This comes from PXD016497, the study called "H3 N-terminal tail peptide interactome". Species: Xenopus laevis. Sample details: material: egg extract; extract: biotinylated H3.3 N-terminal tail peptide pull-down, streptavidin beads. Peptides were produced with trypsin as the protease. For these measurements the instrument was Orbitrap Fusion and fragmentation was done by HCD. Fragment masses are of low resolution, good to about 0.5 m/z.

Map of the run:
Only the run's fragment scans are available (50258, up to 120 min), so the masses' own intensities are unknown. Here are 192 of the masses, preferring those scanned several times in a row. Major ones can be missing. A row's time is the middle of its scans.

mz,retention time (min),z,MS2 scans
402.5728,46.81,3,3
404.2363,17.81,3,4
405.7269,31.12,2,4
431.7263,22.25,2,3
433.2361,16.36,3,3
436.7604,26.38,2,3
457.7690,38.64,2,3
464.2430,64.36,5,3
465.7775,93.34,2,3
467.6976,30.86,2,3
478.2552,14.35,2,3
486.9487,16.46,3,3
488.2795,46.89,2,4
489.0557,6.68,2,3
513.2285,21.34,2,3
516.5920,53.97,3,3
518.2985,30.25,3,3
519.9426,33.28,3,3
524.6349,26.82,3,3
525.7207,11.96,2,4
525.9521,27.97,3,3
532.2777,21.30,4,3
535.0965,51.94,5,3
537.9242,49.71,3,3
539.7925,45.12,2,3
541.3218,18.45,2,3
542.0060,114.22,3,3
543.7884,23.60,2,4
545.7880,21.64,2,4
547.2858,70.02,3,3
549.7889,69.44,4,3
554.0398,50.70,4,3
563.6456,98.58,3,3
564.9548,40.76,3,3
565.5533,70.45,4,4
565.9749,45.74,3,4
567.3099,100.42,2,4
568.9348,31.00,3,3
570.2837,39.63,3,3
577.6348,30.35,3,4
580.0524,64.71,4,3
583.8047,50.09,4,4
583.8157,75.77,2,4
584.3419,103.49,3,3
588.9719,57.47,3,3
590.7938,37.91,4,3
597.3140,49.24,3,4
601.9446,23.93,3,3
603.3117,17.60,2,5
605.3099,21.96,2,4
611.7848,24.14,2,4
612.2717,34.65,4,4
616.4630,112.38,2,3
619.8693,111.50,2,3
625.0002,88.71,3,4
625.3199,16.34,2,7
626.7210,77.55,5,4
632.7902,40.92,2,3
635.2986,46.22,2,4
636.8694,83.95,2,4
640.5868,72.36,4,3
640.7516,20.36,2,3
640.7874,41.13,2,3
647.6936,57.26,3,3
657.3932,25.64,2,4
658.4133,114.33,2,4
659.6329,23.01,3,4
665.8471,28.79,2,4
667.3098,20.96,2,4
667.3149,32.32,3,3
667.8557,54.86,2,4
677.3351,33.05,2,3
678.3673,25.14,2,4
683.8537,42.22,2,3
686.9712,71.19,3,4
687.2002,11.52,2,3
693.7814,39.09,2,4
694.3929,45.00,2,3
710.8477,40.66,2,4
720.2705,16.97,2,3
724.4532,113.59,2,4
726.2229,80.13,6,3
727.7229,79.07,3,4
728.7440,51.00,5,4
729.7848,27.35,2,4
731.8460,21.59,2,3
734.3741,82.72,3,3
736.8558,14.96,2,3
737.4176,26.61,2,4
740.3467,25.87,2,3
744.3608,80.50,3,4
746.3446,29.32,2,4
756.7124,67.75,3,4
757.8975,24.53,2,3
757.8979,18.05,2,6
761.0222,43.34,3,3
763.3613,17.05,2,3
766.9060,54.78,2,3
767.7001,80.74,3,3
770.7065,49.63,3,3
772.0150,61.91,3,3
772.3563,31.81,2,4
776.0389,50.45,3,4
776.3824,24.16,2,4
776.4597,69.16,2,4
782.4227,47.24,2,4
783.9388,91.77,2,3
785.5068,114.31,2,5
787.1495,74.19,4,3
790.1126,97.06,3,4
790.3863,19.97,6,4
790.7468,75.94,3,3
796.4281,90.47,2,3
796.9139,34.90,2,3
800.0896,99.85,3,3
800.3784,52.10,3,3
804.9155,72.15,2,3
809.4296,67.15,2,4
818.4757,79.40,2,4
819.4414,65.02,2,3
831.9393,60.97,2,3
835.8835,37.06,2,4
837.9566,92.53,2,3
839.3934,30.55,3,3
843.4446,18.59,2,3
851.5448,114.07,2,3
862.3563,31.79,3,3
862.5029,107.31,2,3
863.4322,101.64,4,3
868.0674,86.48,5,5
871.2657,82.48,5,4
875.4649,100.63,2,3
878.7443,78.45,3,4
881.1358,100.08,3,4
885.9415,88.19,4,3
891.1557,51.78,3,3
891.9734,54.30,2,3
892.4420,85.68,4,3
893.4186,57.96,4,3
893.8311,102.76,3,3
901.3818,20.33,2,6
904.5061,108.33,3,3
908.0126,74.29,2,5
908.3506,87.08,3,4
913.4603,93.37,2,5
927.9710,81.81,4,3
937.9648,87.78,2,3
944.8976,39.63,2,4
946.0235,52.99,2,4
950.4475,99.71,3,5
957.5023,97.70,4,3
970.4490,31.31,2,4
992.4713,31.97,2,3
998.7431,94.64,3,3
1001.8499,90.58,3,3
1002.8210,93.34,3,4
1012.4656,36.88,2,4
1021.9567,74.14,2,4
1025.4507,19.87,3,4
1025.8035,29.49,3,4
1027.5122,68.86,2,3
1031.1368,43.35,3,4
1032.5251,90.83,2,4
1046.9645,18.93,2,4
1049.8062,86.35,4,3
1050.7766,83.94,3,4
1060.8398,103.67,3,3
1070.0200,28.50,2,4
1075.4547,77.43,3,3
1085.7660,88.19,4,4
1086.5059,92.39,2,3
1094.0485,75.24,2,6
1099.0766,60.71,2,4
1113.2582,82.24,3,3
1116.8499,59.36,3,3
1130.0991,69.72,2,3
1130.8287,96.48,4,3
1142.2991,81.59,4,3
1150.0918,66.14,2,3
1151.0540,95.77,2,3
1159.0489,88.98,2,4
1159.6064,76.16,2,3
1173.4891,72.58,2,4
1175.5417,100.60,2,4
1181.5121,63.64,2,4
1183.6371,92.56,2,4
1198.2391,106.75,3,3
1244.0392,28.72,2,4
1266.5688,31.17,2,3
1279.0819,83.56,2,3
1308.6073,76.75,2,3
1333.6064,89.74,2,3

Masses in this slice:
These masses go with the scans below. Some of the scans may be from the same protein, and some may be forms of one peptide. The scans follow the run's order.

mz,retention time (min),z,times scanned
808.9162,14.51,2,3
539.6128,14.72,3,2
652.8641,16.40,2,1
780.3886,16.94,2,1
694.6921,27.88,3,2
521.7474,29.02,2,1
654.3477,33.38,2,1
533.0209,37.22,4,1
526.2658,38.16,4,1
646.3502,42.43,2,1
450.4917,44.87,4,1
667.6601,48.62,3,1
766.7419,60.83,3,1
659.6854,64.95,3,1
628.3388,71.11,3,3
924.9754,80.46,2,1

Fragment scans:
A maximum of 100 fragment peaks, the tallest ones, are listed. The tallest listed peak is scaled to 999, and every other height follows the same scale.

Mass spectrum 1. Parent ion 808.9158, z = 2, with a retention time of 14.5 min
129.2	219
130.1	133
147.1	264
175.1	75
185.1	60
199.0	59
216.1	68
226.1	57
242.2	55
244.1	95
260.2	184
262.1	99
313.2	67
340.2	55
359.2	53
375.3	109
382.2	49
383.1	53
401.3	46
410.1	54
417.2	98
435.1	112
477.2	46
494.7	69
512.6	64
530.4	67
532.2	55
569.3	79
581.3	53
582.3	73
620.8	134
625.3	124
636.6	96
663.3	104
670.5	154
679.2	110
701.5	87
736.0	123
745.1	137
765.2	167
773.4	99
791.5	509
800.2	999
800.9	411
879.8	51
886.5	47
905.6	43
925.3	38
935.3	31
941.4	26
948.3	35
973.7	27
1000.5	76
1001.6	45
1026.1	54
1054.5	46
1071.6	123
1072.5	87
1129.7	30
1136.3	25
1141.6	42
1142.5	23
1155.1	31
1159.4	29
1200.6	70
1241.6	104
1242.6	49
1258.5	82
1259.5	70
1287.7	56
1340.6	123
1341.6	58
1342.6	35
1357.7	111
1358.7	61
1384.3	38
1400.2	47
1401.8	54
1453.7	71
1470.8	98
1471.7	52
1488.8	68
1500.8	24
What each peak is: 147.1 (y(1) +K); 260.2 (y(2) +L); 359.2 (y(3) +V); 773.4 (y(6) +REE); 886.5 (y(7) +L); 1071.6 (y(9) +AN); 1200.6 (y(10) +E); 1287.7 (y(11) +S); 1401.8 (y(12) +N); 701.5 (y(12)++); 1488.8 (y(13) +S); 745.1 (y(13)++); 216.1 (b(2) +QS); 417.2 (b(4) +NS); 1258.5 (b(11)); 1357.7 (b(12) +V); 1470.8 (b(13) +L); 129.2 (y(1)-H2O); 242.2 (y(2)-H2O); 1054.5 (y(9)-NH3); 199.0 (b(2)-NH3); 313.2 (b(3)-NH3); 1241.6 (b(11)-NH3); 1340.6 (b(12)-NH3); 670.5 (b(12)-H2O++); 1453.7 (b(13)-NH3); 736.0 (b(13)++ or y(13)-H2O++); 800.2 (precursor-H2O++); 1072.5 (y(9) M+1); 1242.6 (b(11)-NH3 M+1); 1259.5 (b(11) M+1); 1341.6 (b(12)-NH3 M+1); 1358.7 (b(12) M+1)
Putative peptide: QSNSEANLREEVLK
Reliability: 99%
Protein: Programmed cell death 6-interacting protein (pdcd6ip, Q9W6C5)

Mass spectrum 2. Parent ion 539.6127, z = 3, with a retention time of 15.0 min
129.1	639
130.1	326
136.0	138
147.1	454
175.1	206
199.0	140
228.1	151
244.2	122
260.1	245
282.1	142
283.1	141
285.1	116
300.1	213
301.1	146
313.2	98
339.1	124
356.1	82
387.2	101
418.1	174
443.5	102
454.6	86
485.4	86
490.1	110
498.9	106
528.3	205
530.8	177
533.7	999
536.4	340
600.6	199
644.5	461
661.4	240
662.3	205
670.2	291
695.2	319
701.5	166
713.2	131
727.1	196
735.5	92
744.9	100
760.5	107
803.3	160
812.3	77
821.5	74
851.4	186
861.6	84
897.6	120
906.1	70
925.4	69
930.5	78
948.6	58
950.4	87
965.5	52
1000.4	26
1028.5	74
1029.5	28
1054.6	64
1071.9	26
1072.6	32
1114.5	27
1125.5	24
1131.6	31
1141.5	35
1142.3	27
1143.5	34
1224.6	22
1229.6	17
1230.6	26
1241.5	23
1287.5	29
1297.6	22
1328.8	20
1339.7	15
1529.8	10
Same neutral mass as scan 1, at another charge and at about the same time. Recurring here: scan 1's y(1), y(2), y(11), y(12)++ and y(13)++.
What each peak is: 147.1 (y(1) +K); 260.1 (y(2) +L); 387.2 (y(6)++); 536.4 (y(9)++ +ANL); 1287.5 (y(11) +SE); 644.5 (y(11)++); 701.5 (y(12)++ +N); 744.9 (y(13)++ +S); 129.1 (y(1)-H2O); 1054.6 (y(9)-NH3); 199.0 (b(2)-NH3); 313.2 (b(3)-NH3); 713.2 (b(7)-H2O); 1241.5 (b(11)-NH3); 670.2 (b(12)-H2O++); 727.1 (b(13)-H2O++); 533.7 (precursor-H2O+++)
Putative peptide: QSNSEANLREEVLK
Reliability: 99%
Protein: Programmed cell death 6-interacting protein (pdcd6ip, Q9W6C5)

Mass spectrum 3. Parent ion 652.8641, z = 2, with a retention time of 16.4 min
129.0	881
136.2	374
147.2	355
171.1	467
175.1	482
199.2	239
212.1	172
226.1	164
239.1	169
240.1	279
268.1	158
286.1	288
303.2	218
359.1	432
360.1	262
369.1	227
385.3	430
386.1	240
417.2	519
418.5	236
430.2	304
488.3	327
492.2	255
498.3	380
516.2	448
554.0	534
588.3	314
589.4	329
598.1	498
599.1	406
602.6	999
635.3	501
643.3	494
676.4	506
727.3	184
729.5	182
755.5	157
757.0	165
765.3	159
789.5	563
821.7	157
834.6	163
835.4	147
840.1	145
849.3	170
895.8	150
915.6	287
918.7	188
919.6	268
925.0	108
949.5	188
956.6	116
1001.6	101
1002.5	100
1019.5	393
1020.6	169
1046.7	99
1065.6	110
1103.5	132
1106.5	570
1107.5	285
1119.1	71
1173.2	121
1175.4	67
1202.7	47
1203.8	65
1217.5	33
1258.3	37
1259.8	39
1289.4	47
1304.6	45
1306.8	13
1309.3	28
What each peak is: 175.1 (y(1) +R); 385.3 (y(3) +PL); 676.4 (y(5) +YK); 789.5 (y(6) +L); 918.7 (y(7) +E); 1019.5 (y(8) +T); 1106.5 (y(9) +S); 554.0 (y(9)++); 1203.8 (y(10) +P); 602.6 (y(10)++); 199.2 (b(2) +TP); 286.1 (b(3) +S); 516.2 (b(5) +TE); 1001.6 (y(8)-H2O); 268.1 (b(3)-H2O); 369.1 (b(4)-H2O); 171.1 (a(2)); 136.2 (immonium Y); 1020.6 (y(8) M+1); 1107.5 (y(9) M+1)
Putative peptide: TPSTELYKPLR
Reliability: 99%
Protein: Programmed cell death 6-interacting protein (pdcd6ip, Q9W6C5)

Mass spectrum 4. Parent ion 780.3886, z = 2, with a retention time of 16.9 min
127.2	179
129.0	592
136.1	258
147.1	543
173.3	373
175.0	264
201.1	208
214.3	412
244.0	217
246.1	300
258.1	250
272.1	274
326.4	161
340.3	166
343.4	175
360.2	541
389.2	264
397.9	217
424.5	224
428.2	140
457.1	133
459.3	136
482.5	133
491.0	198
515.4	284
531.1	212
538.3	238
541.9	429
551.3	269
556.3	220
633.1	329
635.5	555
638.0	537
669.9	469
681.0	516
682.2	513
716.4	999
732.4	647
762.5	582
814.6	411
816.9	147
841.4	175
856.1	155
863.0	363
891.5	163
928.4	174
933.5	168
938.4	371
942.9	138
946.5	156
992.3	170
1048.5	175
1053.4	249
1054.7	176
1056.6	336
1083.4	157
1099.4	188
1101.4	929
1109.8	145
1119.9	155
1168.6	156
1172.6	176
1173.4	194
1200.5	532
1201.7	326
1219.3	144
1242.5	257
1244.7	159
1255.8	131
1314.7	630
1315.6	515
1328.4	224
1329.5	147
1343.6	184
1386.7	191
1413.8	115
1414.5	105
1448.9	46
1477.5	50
What each peak is: 147.1 (y(1) +K); 246.1 (y(2) +V); 360.2 (y(3) +N); 459.3 (y(4) +V); 515.4 (y(8)++); 201.1 (b(2) +TV); 531.1 (b(5) +SSR); 938.4 (b(8) +YDE); 1101.4 (b(9) +Y); 551.3 (b(9)++); 1200.5 (b(10) +V); 1314.7 (b(11) +N); 1413.8 (b(12) +V); 129.0 (y(1)-H2O); 1083.4 (b(9)-H2O); 136.1 (immonium Y); 1201.7 (b(10) M+1); 1315.6 (b(11) M+1)
Putative peptide: TVSSRYDEYVNVK
Reliability: 99%
Protein: Programmed cell death 6-interacting protein (pdcd6ip, Q9W6C5)

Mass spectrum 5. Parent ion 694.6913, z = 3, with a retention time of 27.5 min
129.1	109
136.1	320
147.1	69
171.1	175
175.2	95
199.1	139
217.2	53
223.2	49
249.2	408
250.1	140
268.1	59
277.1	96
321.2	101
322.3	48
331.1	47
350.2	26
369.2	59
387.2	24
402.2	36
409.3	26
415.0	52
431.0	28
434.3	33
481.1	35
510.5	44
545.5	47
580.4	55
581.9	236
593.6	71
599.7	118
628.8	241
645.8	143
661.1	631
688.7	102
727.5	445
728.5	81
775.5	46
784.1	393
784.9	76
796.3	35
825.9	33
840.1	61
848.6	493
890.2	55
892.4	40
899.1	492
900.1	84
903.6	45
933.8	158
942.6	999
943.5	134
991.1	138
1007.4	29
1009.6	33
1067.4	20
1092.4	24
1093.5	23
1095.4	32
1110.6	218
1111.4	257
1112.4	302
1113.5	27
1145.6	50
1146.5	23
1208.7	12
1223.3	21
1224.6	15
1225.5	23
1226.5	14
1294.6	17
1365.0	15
Compared with scan 3, this peptide measures about 777.34 Da heavier. The peaks in common include that scan's b(2) and y(1). Shifted by that mass, divided by the ion's charge: scan 3's y(9)++ to 942.6 (y(16)++ here), y(10)++ to 991.1 (y(17)++ here).
What each peak is: 175.2 (y(1) +R); 580.4 (y(5)); 796.3 (y(7) +SE); 581.9 (y(10)++ +PLR); 645.8 (y(11)++ +K); 431.0 (y(11)+++); 727.5 (y(12)++ +Y); 784.1 (y(13)++ +L); 848.6 (y(14)++ +E); 899.1 (y(15)++ +T); 599.7 (y(15)+++); 942.6 (y(16)++ +S); 628.8 (y(16)+++); 991.1 (y(17)++ +P); 661.1 (y(17)+++); 199.1 (b(2) +TP); 387.2 (b(4) +ST); 268.1 (b(3)-H2O); 369.2 (b(4)-H2O); 903.6 (b(8)-NH3); 171.1 (a(2)); 892.4 (a(8)); 933.8 (y(16)-H2O++ or y(16)-NH3++); 688.7 (precursor-H2O+++); 136.1 (immonium Y)
Putative peptide: TPSTELYKPLRSEGSNFR
Reliability: 99%
Protein: Programmed cell death 6-interacting protein (pdcd6ip, Q9W6C5)

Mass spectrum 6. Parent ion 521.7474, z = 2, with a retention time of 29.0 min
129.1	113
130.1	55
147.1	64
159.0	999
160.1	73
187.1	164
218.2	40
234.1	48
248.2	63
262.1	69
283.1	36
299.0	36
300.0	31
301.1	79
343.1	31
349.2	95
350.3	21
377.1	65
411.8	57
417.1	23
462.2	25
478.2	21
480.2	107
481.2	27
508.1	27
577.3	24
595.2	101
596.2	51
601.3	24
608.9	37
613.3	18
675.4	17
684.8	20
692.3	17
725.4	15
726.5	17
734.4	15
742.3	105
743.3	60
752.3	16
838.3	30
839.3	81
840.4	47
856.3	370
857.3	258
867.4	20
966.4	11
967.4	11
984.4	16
What each peak is: 147.1 (y(1) +K); 248.2 (y(2) +T); 349.2 (y(3) +T); 480.2 (y(4) +M); 595.2 (y(5) +D); 742.3 (y(6) +F); 856.3 (y(7) +N); 478.2 (y(8)++ +V); 187.1 (b(2) +SV); 301.1 (b(3) +N); 129.1 (y(1)-H2O); 462.2 (y(4)-H2O); 577.3 (y(5)-H2O); 838.3 (y(7)-H2O); 839.3 (y(7)-NH3); 283.1 (b(3)-H2O); 159.0 (a(2)); 350.3 (y(3) M+1); 481.2 (y(4) M+1); 596.2 (y(5) M+1); 743.3 (y(6) M+1); 840.4 (y(7)-NH3 M+1); 857.3 (y(7) M+1)
Putative peptide: SVNFDMTTK
Reliability: 99%
Protein: Programmed cell death 6-interacting protein (pdcd6ip, Q9W6C5)

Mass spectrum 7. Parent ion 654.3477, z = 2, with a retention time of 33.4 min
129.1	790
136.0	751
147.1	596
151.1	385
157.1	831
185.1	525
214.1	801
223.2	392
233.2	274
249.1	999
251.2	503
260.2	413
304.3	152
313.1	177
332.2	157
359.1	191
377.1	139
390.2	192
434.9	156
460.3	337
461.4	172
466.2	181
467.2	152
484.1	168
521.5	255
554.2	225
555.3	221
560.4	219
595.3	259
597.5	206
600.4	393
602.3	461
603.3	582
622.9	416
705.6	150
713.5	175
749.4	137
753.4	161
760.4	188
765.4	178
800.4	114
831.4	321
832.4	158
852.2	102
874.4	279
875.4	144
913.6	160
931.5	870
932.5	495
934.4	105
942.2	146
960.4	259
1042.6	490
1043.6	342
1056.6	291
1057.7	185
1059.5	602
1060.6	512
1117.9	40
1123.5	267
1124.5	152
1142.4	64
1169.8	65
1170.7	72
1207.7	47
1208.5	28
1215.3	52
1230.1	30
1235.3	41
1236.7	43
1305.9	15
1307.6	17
What each peak is: 147.1 (y(1) +K); 260.2 (y(2) +L); 460.3 (y(4) +TV); 874.4 (y(8)); 931.5 (y(9) +G); 466.2 (y(9)++); 1059.5 (y(10) +Q); 249.1 (b(2) +TM(+15.99)); 377.1 (b(3) +Q); 749.4 (b(7)); 129.1 (y(1)-H2O); 359.1 (b(3)-H2O); 875.4 (y(8) M+1); 932.5 (y(9) M+1); 1060.6 (y(10) M+1)
Putative peptide: TM(+15.99)QGSEVVTVLK
Reliability: 99%
Protein: Programmed cell death 6-interacting protein (pdcd6ip, Q9W6C5)

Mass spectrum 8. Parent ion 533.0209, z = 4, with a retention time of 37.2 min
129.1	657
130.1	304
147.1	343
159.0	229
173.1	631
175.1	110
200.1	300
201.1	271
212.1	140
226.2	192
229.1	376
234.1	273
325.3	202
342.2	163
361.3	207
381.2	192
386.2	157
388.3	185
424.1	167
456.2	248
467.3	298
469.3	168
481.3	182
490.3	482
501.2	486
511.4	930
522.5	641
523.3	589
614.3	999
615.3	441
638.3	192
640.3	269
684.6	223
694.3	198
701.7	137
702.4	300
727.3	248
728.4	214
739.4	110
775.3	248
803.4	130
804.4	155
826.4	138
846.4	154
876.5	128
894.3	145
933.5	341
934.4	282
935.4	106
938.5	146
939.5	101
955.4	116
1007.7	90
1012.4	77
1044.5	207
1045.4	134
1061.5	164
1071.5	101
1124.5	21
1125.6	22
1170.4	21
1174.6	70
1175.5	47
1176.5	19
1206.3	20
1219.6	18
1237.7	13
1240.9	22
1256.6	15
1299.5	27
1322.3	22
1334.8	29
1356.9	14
What each peak is: 147.1 (y(1) +K); 234.1 (y(2) +S); 381.2 (y(3) +F); 638.3 (y(5) +QE); 775.3 (y(6) +H); 388.3 (y(6)++); 846.4 (y(7) +A); 933.5 (y(8) +S); 467.3 (y(8)++); 1061.5 (y(9) +Q); 1174.6 (y(10) +I); 701.7 (y(12)++ +NN); 386.2 (b(3) +KQE); 501.2 (b(4) +D); 614.3 (b(5) +L); 727.3 (b(6) +L); 955.4 (b(8) +NN); 1044.5 (y(9)-NH3); 938.5 (b(8)-NH3); 229.1 (a(2)); 129.1 (y(1)-H2O or b(2)++); 615.3 (b(5) M+1); 939.5 (b(8)-NH3 M+1); 1045.4 (y(9)-NH3 M+1); 1175.5 (y(10) M+1)
Putative peptide: KQEDLLNNIQSAHQEFSK
Reliability: 99%
Protein: Programmed cell death 6-interacting protein (pdcd6ip, Q9W6C5)

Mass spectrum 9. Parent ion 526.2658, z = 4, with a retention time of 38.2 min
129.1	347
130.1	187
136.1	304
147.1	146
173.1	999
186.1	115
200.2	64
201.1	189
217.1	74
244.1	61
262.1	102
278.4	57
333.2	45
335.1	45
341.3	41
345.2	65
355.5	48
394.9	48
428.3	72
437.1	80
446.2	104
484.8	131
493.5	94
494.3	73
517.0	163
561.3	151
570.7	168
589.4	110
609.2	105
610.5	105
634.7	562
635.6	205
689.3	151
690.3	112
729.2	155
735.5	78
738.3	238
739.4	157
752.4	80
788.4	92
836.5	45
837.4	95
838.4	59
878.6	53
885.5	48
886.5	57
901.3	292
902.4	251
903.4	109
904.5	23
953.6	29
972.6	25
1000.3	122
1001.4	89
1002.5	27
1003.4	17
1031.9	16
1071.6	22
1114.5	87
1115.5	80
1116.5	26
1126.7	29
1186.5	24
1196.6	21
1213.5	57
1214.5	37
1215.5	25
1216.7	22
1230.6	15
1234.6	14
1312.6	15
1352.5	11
Against scan 4, the neutral mass is about 542.27 Da heavier. Recurring here: that scan's b(2) and y(1). Shifted by that mass: that scan's y(2) to 788.4 (y(7) here).
What each peak is: 147.1 (y(1) +K); 262.1 (y(2) +D); 333.2 (y(3) +A); 446.2 (y(4) +L); 561.3 (y(5) +D); 689.3 (y(6) +K); 345.2 (y(6)++); 788.4 (y(7) +V); 394.9 (y(7)++); 634.7 (y(16)+++); 201.1 (b(2) +TV); 129.1 (y(1)-H2O); 244.1 (y(2)-H2O); 428.3 (y(4)-H2O); 173.1 (a(2)); 136.1 (immonium Y)
Putative peptide: TVSSRYDEYVNVKDLADK
Reliability: 99%
Protein: Programmed cell death 6-interacting protein (pdcd6ip, Q9W6C5)

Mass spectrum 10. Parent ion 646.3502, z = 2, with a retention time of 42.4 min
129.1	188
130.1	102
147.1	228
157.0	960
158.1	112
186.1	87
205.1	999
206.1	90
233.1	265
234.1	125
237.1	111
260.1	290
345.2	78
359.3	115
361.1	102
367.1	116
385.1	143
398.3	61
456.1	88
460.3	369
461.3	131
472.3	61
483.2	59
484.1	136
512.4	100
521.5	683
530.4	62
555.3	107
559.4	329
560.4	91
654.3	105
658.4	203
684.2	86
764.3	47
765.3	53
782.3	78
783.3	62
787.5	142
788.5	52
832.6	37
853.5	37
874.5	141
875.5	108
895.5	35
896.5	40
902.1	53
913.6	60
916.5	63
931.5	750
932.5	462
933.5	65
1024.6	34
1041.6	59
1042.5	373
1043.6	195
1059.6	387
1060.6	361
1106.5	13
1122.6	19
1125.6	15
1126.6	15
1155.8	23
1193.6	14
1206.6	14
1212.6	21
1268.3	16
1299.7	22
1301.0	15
Relative to scan 7, this peptide measures about 16.00 Da lighter. Shared peaks include that scan's y(1), y(2), y(4), y(8), y(9) and y(10). Shifted by that mass: that scan's b(2) to 233.1, b(3) to 361.1.
What each peak is: 147.1 (y(1) +K); 260.1 (y(2) +L); 359.3 (y(3) +V); 460.3 (y(4) +T); 559.4 (y(5) +V); 658.4 (y(6) +V); 787.5 (y(7) +E); 874.5 (y(8) +S); 931.5 (y(9) +G); 1059.6 (y(10) +Q); 530.4 (y(10)++); 233.1 (b(2) +TM); 361.1 (b(3) +Q); 832.6 (b(8)); 933.5 (b(9) +T); 129.1 (y(1)-H2O); 913.6 (y(9)-H2O); 1041.6 (y(10)-H2O); 1042.5 (y(10)-NH3); 521.5 (y(10)-H2O++); 916.5 (b(9)-NH3); 205.1 (a(2)); 461.3 (y(4) M+1); 560.4 (y(5) M+1); 788.5 (y(7) M+1); 932.5 (y(9) M+1); 1043.6 (y(10)-NH3 M+1)
Putative peptide: TMQGSEVVTVLK
Reliability: 99%
Protein: Programmed cell death 6-interacting protein (pdcd6ip, Q9W6C5)

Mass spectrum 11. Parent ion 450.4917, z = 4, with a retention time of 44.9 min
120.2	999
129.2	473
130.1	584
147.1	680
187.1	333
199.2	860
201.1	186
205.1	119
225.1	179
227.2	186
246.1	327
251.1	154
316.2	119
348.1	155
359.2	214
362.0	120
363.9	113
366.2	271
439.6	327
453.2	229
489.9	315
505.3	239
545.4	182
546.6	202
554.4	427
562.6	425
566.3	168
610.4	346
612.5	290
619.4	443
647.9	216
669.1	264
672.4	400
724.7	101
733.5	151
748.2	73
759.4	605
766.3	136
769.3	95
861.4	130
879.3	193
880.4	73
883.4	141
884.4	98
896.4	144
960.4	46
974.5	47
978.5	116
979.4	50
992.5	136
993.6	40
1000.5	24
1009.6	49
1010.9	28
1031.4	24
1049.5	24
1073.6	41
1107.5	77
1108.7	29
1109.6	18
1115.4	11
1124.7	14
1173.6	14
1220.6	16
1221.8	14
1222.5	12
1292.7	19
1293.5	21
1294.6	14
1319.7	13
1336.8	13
What each peak is: 147.1 (y(1) +K); 246.1 (y(2) +V); 359.2 (y(3) +L); 769.3 (y(7)); 612.5 (y(11)++); 1336.8 (y(12) +I); 669.1 (y(12)++); 733.5 (y(13)++ +E); 205.1 (b(2) +FG); 992.5 (y(9)-H2O); 187.1 (b(2)-H2O); 316.2 (b(3)-H2O); 120.2 (immonium F); 993.6 (y(9)-H2O M+1)
Putative peptide: FGEEIGRLQHASDLVK
Reliability: 99%
Protein: Programmed cell death 6-interacting protein (pdcd6ip, Q9W6C5)

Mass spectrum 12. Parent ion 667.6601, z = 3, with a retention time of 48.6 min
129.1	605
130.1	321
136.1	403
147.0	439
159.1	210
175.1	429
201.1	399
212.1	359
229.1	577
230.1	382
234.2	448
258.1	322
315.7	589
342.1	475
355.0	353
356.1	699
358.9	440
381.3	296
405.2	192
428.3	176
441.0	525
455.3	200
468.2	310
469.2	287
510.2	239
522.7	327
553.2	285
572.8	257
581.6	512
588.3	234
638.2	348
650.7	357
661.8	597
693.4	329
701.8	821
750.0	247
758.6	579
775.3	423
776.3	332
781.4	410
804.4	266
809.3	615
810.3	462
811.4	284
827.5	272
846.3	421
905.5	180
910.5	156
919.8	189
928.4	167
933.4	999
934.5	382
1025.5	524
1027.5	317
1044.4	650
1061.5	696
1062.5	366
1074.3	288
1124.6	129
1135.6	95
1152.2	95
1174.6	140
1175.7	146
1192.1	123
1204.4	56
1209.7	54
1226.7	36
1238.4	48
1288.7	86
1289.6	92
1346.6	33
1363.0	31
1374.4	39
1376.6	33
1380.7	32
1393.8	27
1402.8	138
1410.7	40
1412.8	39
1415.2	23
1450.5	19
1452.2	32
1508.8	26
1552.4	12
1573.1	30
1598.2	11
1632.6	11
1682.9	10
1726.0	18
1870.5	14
Compared with scan 8, this peptide measures about 128.10 Da lighter. Shared peaks include that scan's y(3), y(5), y(6), y(7), y(8), y(9), y(10) and y(12)++. Moved by the same mass: that scan's b(3) to 258.1 (b(2) here), b(8) to 827.5 (b(7) here).
What each peak is: 147.0 (y(1) +K); 234.2 (y(2) +S); 381.3 (y(3) +F); 510.2 (y(4) +E); 638.2 (y(5) +Q); 775.3 (y(6) +H); 846.3 (y(7) +A); 933.4 (y(8) +S); 1061.5 (y(9) +Q); 1174.6 (y(10) +I); 588.3 (y(10)++); 1288.7 (y(11) +N); 1402.8 (y(12) +N); 701.8 (y(12)++); 758.6 (y(13)++ +L); 258.1 (b(2) +QE); 827.5 (b(7)); 1226.7 (b(11)); 129.1 (y(1)-H2O); 356.1 (b(3)-NH3); 809.3 (b(7)-H2O); 1209.7 (b(11)-NH3); 1346.6 (b(12)-NH3); 468.2 (b(4)-H2O or y(12)+++); 661.8 (precursor-H2O+++); 934.5 (y(8) M+1); 1062.5 (y(9) M+1)
Putative peptide: QEDLLNNIQSAHQEFSK
Reliability: 99%
Protein: Programmed cell death 6-interacting protein (pdcd6ip, Q9W6C5)

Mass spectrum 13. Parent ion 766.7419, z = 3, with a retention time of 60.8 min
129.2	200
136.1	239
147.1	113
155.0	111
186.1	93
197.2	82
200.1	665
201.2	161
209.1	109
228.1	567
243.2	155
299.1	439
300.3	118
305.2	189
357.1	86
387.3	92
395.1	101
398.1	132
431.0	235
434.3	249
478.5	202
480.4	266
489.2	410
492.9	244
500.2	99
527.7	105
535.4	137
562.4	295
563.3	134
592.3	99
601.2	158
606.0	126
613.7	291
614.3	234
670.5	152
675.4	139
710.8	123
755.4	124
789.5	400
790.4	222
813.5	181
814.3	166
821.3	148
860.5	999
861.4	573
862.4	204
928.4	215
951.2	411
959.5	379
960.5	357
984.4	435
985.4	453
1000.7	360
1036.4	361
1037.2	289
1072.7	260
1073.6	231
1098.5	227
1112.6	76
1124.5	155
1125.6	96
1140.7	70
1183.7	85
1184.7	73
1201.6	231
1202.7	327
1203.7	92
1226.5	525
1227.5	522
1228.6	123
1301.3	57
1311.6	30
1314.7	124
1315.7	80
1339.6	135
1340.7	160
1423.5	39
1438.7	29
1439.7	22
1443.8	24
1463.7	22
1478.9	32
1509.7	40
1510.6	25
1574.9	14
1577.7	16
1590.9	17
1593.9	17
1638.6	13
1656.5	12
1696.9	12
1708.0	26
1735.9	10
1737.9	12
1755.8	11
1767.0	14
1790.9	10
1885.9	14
What each peak is: 147.1 (y(1) +K); 305.2 (y(3) +GT); 434.3 (y(4) +E); 562.4 (y(5) +K); 675.4 (y(6) +L); 789.5 (y(7) +N); 860.5 (y(8) +A); 431.0 (y(8)++); 959.5 (y(9) +V); 480.4 (y(9)++); 1072.7 (y(10) +L); 1201.6 (y(11) +E); 601.2 (y(11)++); 1314.7 (y(12) +I); 951.2 (y(17)++); 1000.7 (y(18)++ +V); 1036.4 (y(19)++ +A); 228.1 (b(2) +NL); 299.1 (b(3) +A); 398.1 (b(4) +V); 592.3 (b(6) +GH); 821.3 (b(8) +DN); 984.4 (b(9) +Y); 492.9 (b(9)++); 1226.5 (b(11) +IE); 613.7 (b(11)++); 1339.6 (b(12) +L); 670.5 (b(12)++); 1438.7 (b(13) +V); 1509.7 (b(14) +A); 755.4 (b(14)++); 129.2 (y(1)-H2O); 710.8 (b(13)-H2O++); 200.1 (a(2)); 1311.6 (a(12)); 136.1 (immonium Y); 563.3 (y(5) M+1); 790.4 (y(7) M+1); 861.4 (y(8) M+1); 1315.7 (y(12) M+1); 1439.7 (b(13) M+1); 1510.6 (b(14) M+1)
Putative peptide: NLAVGHDNYIELVANLKEGTK
Reliability: 99%
Protein: Programmed cell death 6-interacting protein (pdcd6ip, Q9W6C5)

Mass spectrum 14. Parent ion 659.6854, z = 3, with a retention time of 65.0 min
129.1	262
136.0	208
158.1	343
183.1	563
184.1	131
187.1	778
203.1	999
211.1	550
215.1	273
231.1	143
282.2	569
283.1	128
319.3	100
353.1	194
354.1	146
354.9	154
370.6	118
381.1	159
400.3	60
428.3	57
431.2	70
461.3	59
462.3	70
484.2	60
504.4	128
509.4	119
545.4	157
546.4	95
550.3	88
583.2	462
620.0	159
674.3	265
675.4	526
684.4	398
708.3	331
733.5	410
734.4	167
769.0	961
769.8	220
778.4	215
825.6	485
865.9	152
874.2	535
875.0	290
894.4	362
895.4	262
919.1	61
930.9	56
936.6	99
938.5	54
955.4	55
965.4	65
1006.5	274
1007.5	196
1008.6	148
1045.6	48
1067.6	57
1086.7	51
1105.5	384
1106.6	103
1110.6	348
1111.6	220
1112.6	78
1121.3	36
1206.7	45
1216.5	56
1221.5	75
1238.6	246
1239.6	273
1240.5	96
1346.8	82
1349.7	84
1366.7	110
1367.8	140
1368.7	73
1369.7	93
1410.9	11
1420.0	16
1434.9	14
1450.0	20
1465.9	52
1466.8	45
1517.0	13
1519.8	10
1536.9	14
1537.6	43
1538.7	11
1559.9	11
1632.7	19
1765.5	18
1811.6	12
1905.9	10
What each peak is: 431.2 (y(3) +QRK); 545.4 (y(4) +N); 708.3 (y(5) +Y); 354.9 (y(5)++); 894.4 (y(7) +SV); 504.4 (y(8)++ +L); 1110.6 (y(9) +C); 1238.6 (y(10) +Q); 620.0 (y(10)++); 1366.7 (y(11) +Q); 1465.9 (y(12) +V); 733.5 (y(12)++); 1536.9 (y(13) +A); 769.0 (y(13)++); 825.6 (y(14)++ +L); 874.2 (y(15)++ +P); 583.2 (y(15)+++); 231.1 (b(2) +MV); 129.1 (y(1)-H2O); 1221.5 (y(10)-NH3); 1349.7 (y(11)-NH3); 203.1 (a(2)); 484.2 (a(5)); 136.0 (immonium Y); 895.4 (y(7) M+1); 1111.6 (y(9) M+1); 1466.8 (y(12) M+1)
Putative peptide: MVPLAVQQCLSVYNQRK
Reliability: 99%
Protein: Programmed cell death 6-interacting protein (pdcd6ip, Q9W6C5)

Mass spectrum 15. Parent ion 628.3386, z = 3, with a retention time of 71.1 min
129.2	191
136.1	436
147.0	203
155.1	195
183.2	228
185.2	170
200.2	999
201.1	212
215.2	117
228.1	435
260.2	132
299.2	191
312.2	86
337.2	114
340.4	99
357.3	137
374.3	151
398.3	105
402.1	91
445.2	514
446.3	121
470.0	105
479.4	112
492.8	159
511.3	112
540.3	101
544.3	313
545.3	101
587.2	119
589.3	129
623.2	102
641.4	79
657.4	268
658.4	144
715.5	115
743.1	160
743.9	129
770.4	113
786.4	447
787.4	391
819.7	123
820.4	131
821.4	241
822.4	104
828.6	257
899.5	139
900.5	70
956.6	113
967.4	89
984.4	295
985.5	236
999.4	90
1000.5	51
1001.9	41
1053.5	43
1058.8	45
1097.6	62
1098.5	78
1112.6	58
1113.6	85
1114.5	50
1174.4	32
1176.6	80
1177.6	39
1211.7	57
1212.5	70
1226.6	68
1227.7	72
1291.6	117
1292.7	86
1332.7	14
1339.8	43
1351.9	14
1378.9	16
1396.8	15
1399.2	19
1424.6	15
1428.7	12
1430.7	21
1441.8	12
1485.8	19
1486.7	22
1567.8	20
Against scan 13, the neutral mass is about 415.21 Da lighter. Recurring here: scan 13's b(3), b(4), b(8), b(9), b(9)++, b(11), b(12) and y(1). Moved by the same mass: scan 13's y(6) to 260.2 (y(2) here), y(7) to 374.3 (y(3) here), y(8) to 445.2 (y(4) here), y(9) to 544.3 (y(5) here), y(10) to 657.4 (y(6) here).
What each peak is: 147.0 (y(1) +K); 260.2 (y(2) +L); 374.3 (y(3) +N); 445.2 (y(4) +A); 544.3 (y(5) +V); 657.4 (y(6) +L); 786.4 (y(7) +E); 899.5 (y(8) +I); 1176.6 (y(10) +NY); 589.3 (y(10)++); 1291.6 (y(11) +D); 1428.7 (y(12) +H); 1485.8 (y(13) +G); 743.9 (y(13)++); 828.6 (y(15)++ +AV); 228.1 (b(2) +NL); 299.2 (b(3) +A); 398.3 (b(4) +V); 821.4 (b(8)); 984.4 (b(9) +Y); 492.8 (b(9)++); 1097.6 (b(10) +I); 1226.6 (b(11) +E); 1339.8 (b(12) +L); 129.2 (y(1)-H2O); 1567.8 (y(14)-NH3); 402.1 (b(8)-H2O++); 967.4 (b(9)-NH3); 540.3 (b(10)-H2O++); 200.2 (a(2)); 136.1 (immonium Y); 446.3 (y(4) M+1); 545.3 (y(5) M+1); 658.4 (y(6) M+1); 822.4 (b(8) M+1); 900.5 (y(8) M+1); 985.5 (b(9) M+1); 1177.6 (y(10) M+1); 1292.7 (y(11) M+1)
Putative peptide: NLAVGHDNYIELVANLK
Reliability: 99%
Protein: Programmed cell death 6-interacting protein (pdcd6ip, Q9W6C5)

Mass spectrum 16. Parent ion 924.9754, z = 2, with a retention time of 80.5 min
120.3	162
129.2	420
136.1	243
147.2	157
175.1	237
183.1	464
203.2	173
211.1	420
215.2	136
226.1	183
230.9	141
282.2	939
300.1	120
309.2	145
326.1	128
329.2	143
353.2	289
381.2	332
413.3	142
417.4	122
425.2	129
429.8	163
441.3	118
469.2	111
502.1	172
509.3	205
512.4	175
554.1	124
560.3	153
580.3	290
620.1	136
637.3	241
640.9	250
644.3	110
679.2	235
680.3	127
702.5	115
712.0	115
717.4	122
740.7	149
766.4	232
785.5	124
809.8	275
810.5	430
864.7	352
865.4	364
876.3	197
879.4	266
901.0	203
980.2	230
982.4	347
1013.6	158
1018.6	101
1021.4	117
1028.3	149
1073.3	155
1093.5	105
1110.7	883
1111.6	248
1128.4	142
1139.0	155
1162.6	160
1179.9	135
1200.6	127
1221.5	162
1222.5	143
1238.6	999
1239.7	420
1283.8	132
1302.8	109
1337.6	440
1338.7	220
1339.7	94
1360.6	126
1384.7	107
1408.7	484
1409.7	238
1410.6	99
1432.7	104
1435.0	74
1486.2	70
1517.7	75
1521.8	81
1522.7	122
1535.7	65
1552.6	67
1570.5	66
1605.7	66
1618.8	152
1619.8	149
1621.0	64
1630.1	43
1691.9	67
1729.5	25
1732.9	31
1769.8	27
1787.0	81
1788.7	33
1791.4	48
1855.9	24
Compared with scan 14, this peptide measures about 128.10 Da lighter. Moved by the same mass: scan 14's y(5) to 580.3 (y(4) here), y(7) to 766.4 (y(6) here), y(9) to 982.4 (y(8) here), y(10) to 1110.7 (y(9) here), y(11) to 1238.6 (y(10) here).
What each peak is: 175.1 (y(1) +R); 580.3 (y(4) +YNQ); 679.2 (y(5) +V); 766.4 (y(6) +S); 879.4 (y(7) +L); 982.4 (y(8) +C); 1110.7 (y(9) +Q); 1238.6 (y(10) +Q); 1337.6 (y(11) +V); 1408.7 (y(12) +A); 1521.8 (y(13) +L); 1618.8 (y(14) +P); 441.3 (b(4)); 512.4 (b(5) +A); 1432.7 (b(13)); 1093.5 (y(9)-NH3); 1221.5 (y(10)-NH3); 203.2 (a(2)); 300.1 (a(3)); 413.3 (a(4)); 136.1 (immonium Y); 680.3 (y(5) M+1); 1111.6 (y(9) M+1); 1222.5 (y(10)-NH3 M+1); 1239.7 (y(10) M+1); 1338.7 (y(11) M+1); 1409.7 (y(12) M+1); 1619.8 (y(14) M+1)
Putative peptide: MVPLAVQQCLSVYNQR
Reliability: 99%
Protein: Programmed cell death 6-interacting protein (pdcd6ip, Q9W6C5)

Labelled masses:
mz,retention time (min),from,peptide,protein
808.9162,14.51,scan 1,QSNSEANLREEVLK,pdcd6ip
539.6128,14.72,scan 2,QSNSEANLREEVLK,pdcd6ip
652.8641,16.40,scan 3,TPSTELYKPLR,pdcd6ip
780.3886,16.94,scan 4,TVSSRYDEYVNVK,pdcd6ip
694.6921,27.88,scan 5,TPSTELYKPLRSEGSNFR,pdcd6ip
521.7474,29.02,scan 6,SVNFDMTTK,pdcd6ip
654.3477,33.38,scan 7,TM(+15.99)QGSEVVTVLK,pdcd6ip
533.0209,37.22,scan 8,KQEDLLNNIQSAHQEFSK,pdcd6ip
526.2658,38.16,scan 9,TVSSRYDEYVNVKDLADK,pdcd6ip
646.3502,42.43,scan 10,TMQGSEVVTVLK,pdcd6ip
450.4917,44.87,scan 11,FGEEIGRLQHASDLVK,pdcd6ip
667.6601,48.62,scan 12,QEDLLNNIQSAHQEFSK,pdcd6ip
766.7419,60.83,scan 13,NLAVGHDNYIELVANLKEGTK,pdcd6ip
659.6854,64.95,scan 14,MVPLAVQQCLSVYNQRK,pdcd6ip
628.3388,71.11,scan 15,NLAVGHDNYIELVANLK,pdcd6ip
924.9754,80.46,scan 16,MVPLAVQQCLSVYNQR,pdcd6ip

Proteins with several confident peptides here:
- Scans 1, 2, 3, 4, 5, 6, 7, 8, 9, 10, 11, 12, 13, 14, 15 and 16: 14 peptides of Programmed cell death 6-interacting protein (pdcd6ip, Q9W6C5). These scans cover residues 269-302, 357-373, 478-495, 541-552, 574-582, 620-637 and 640-674 of its 867 residues.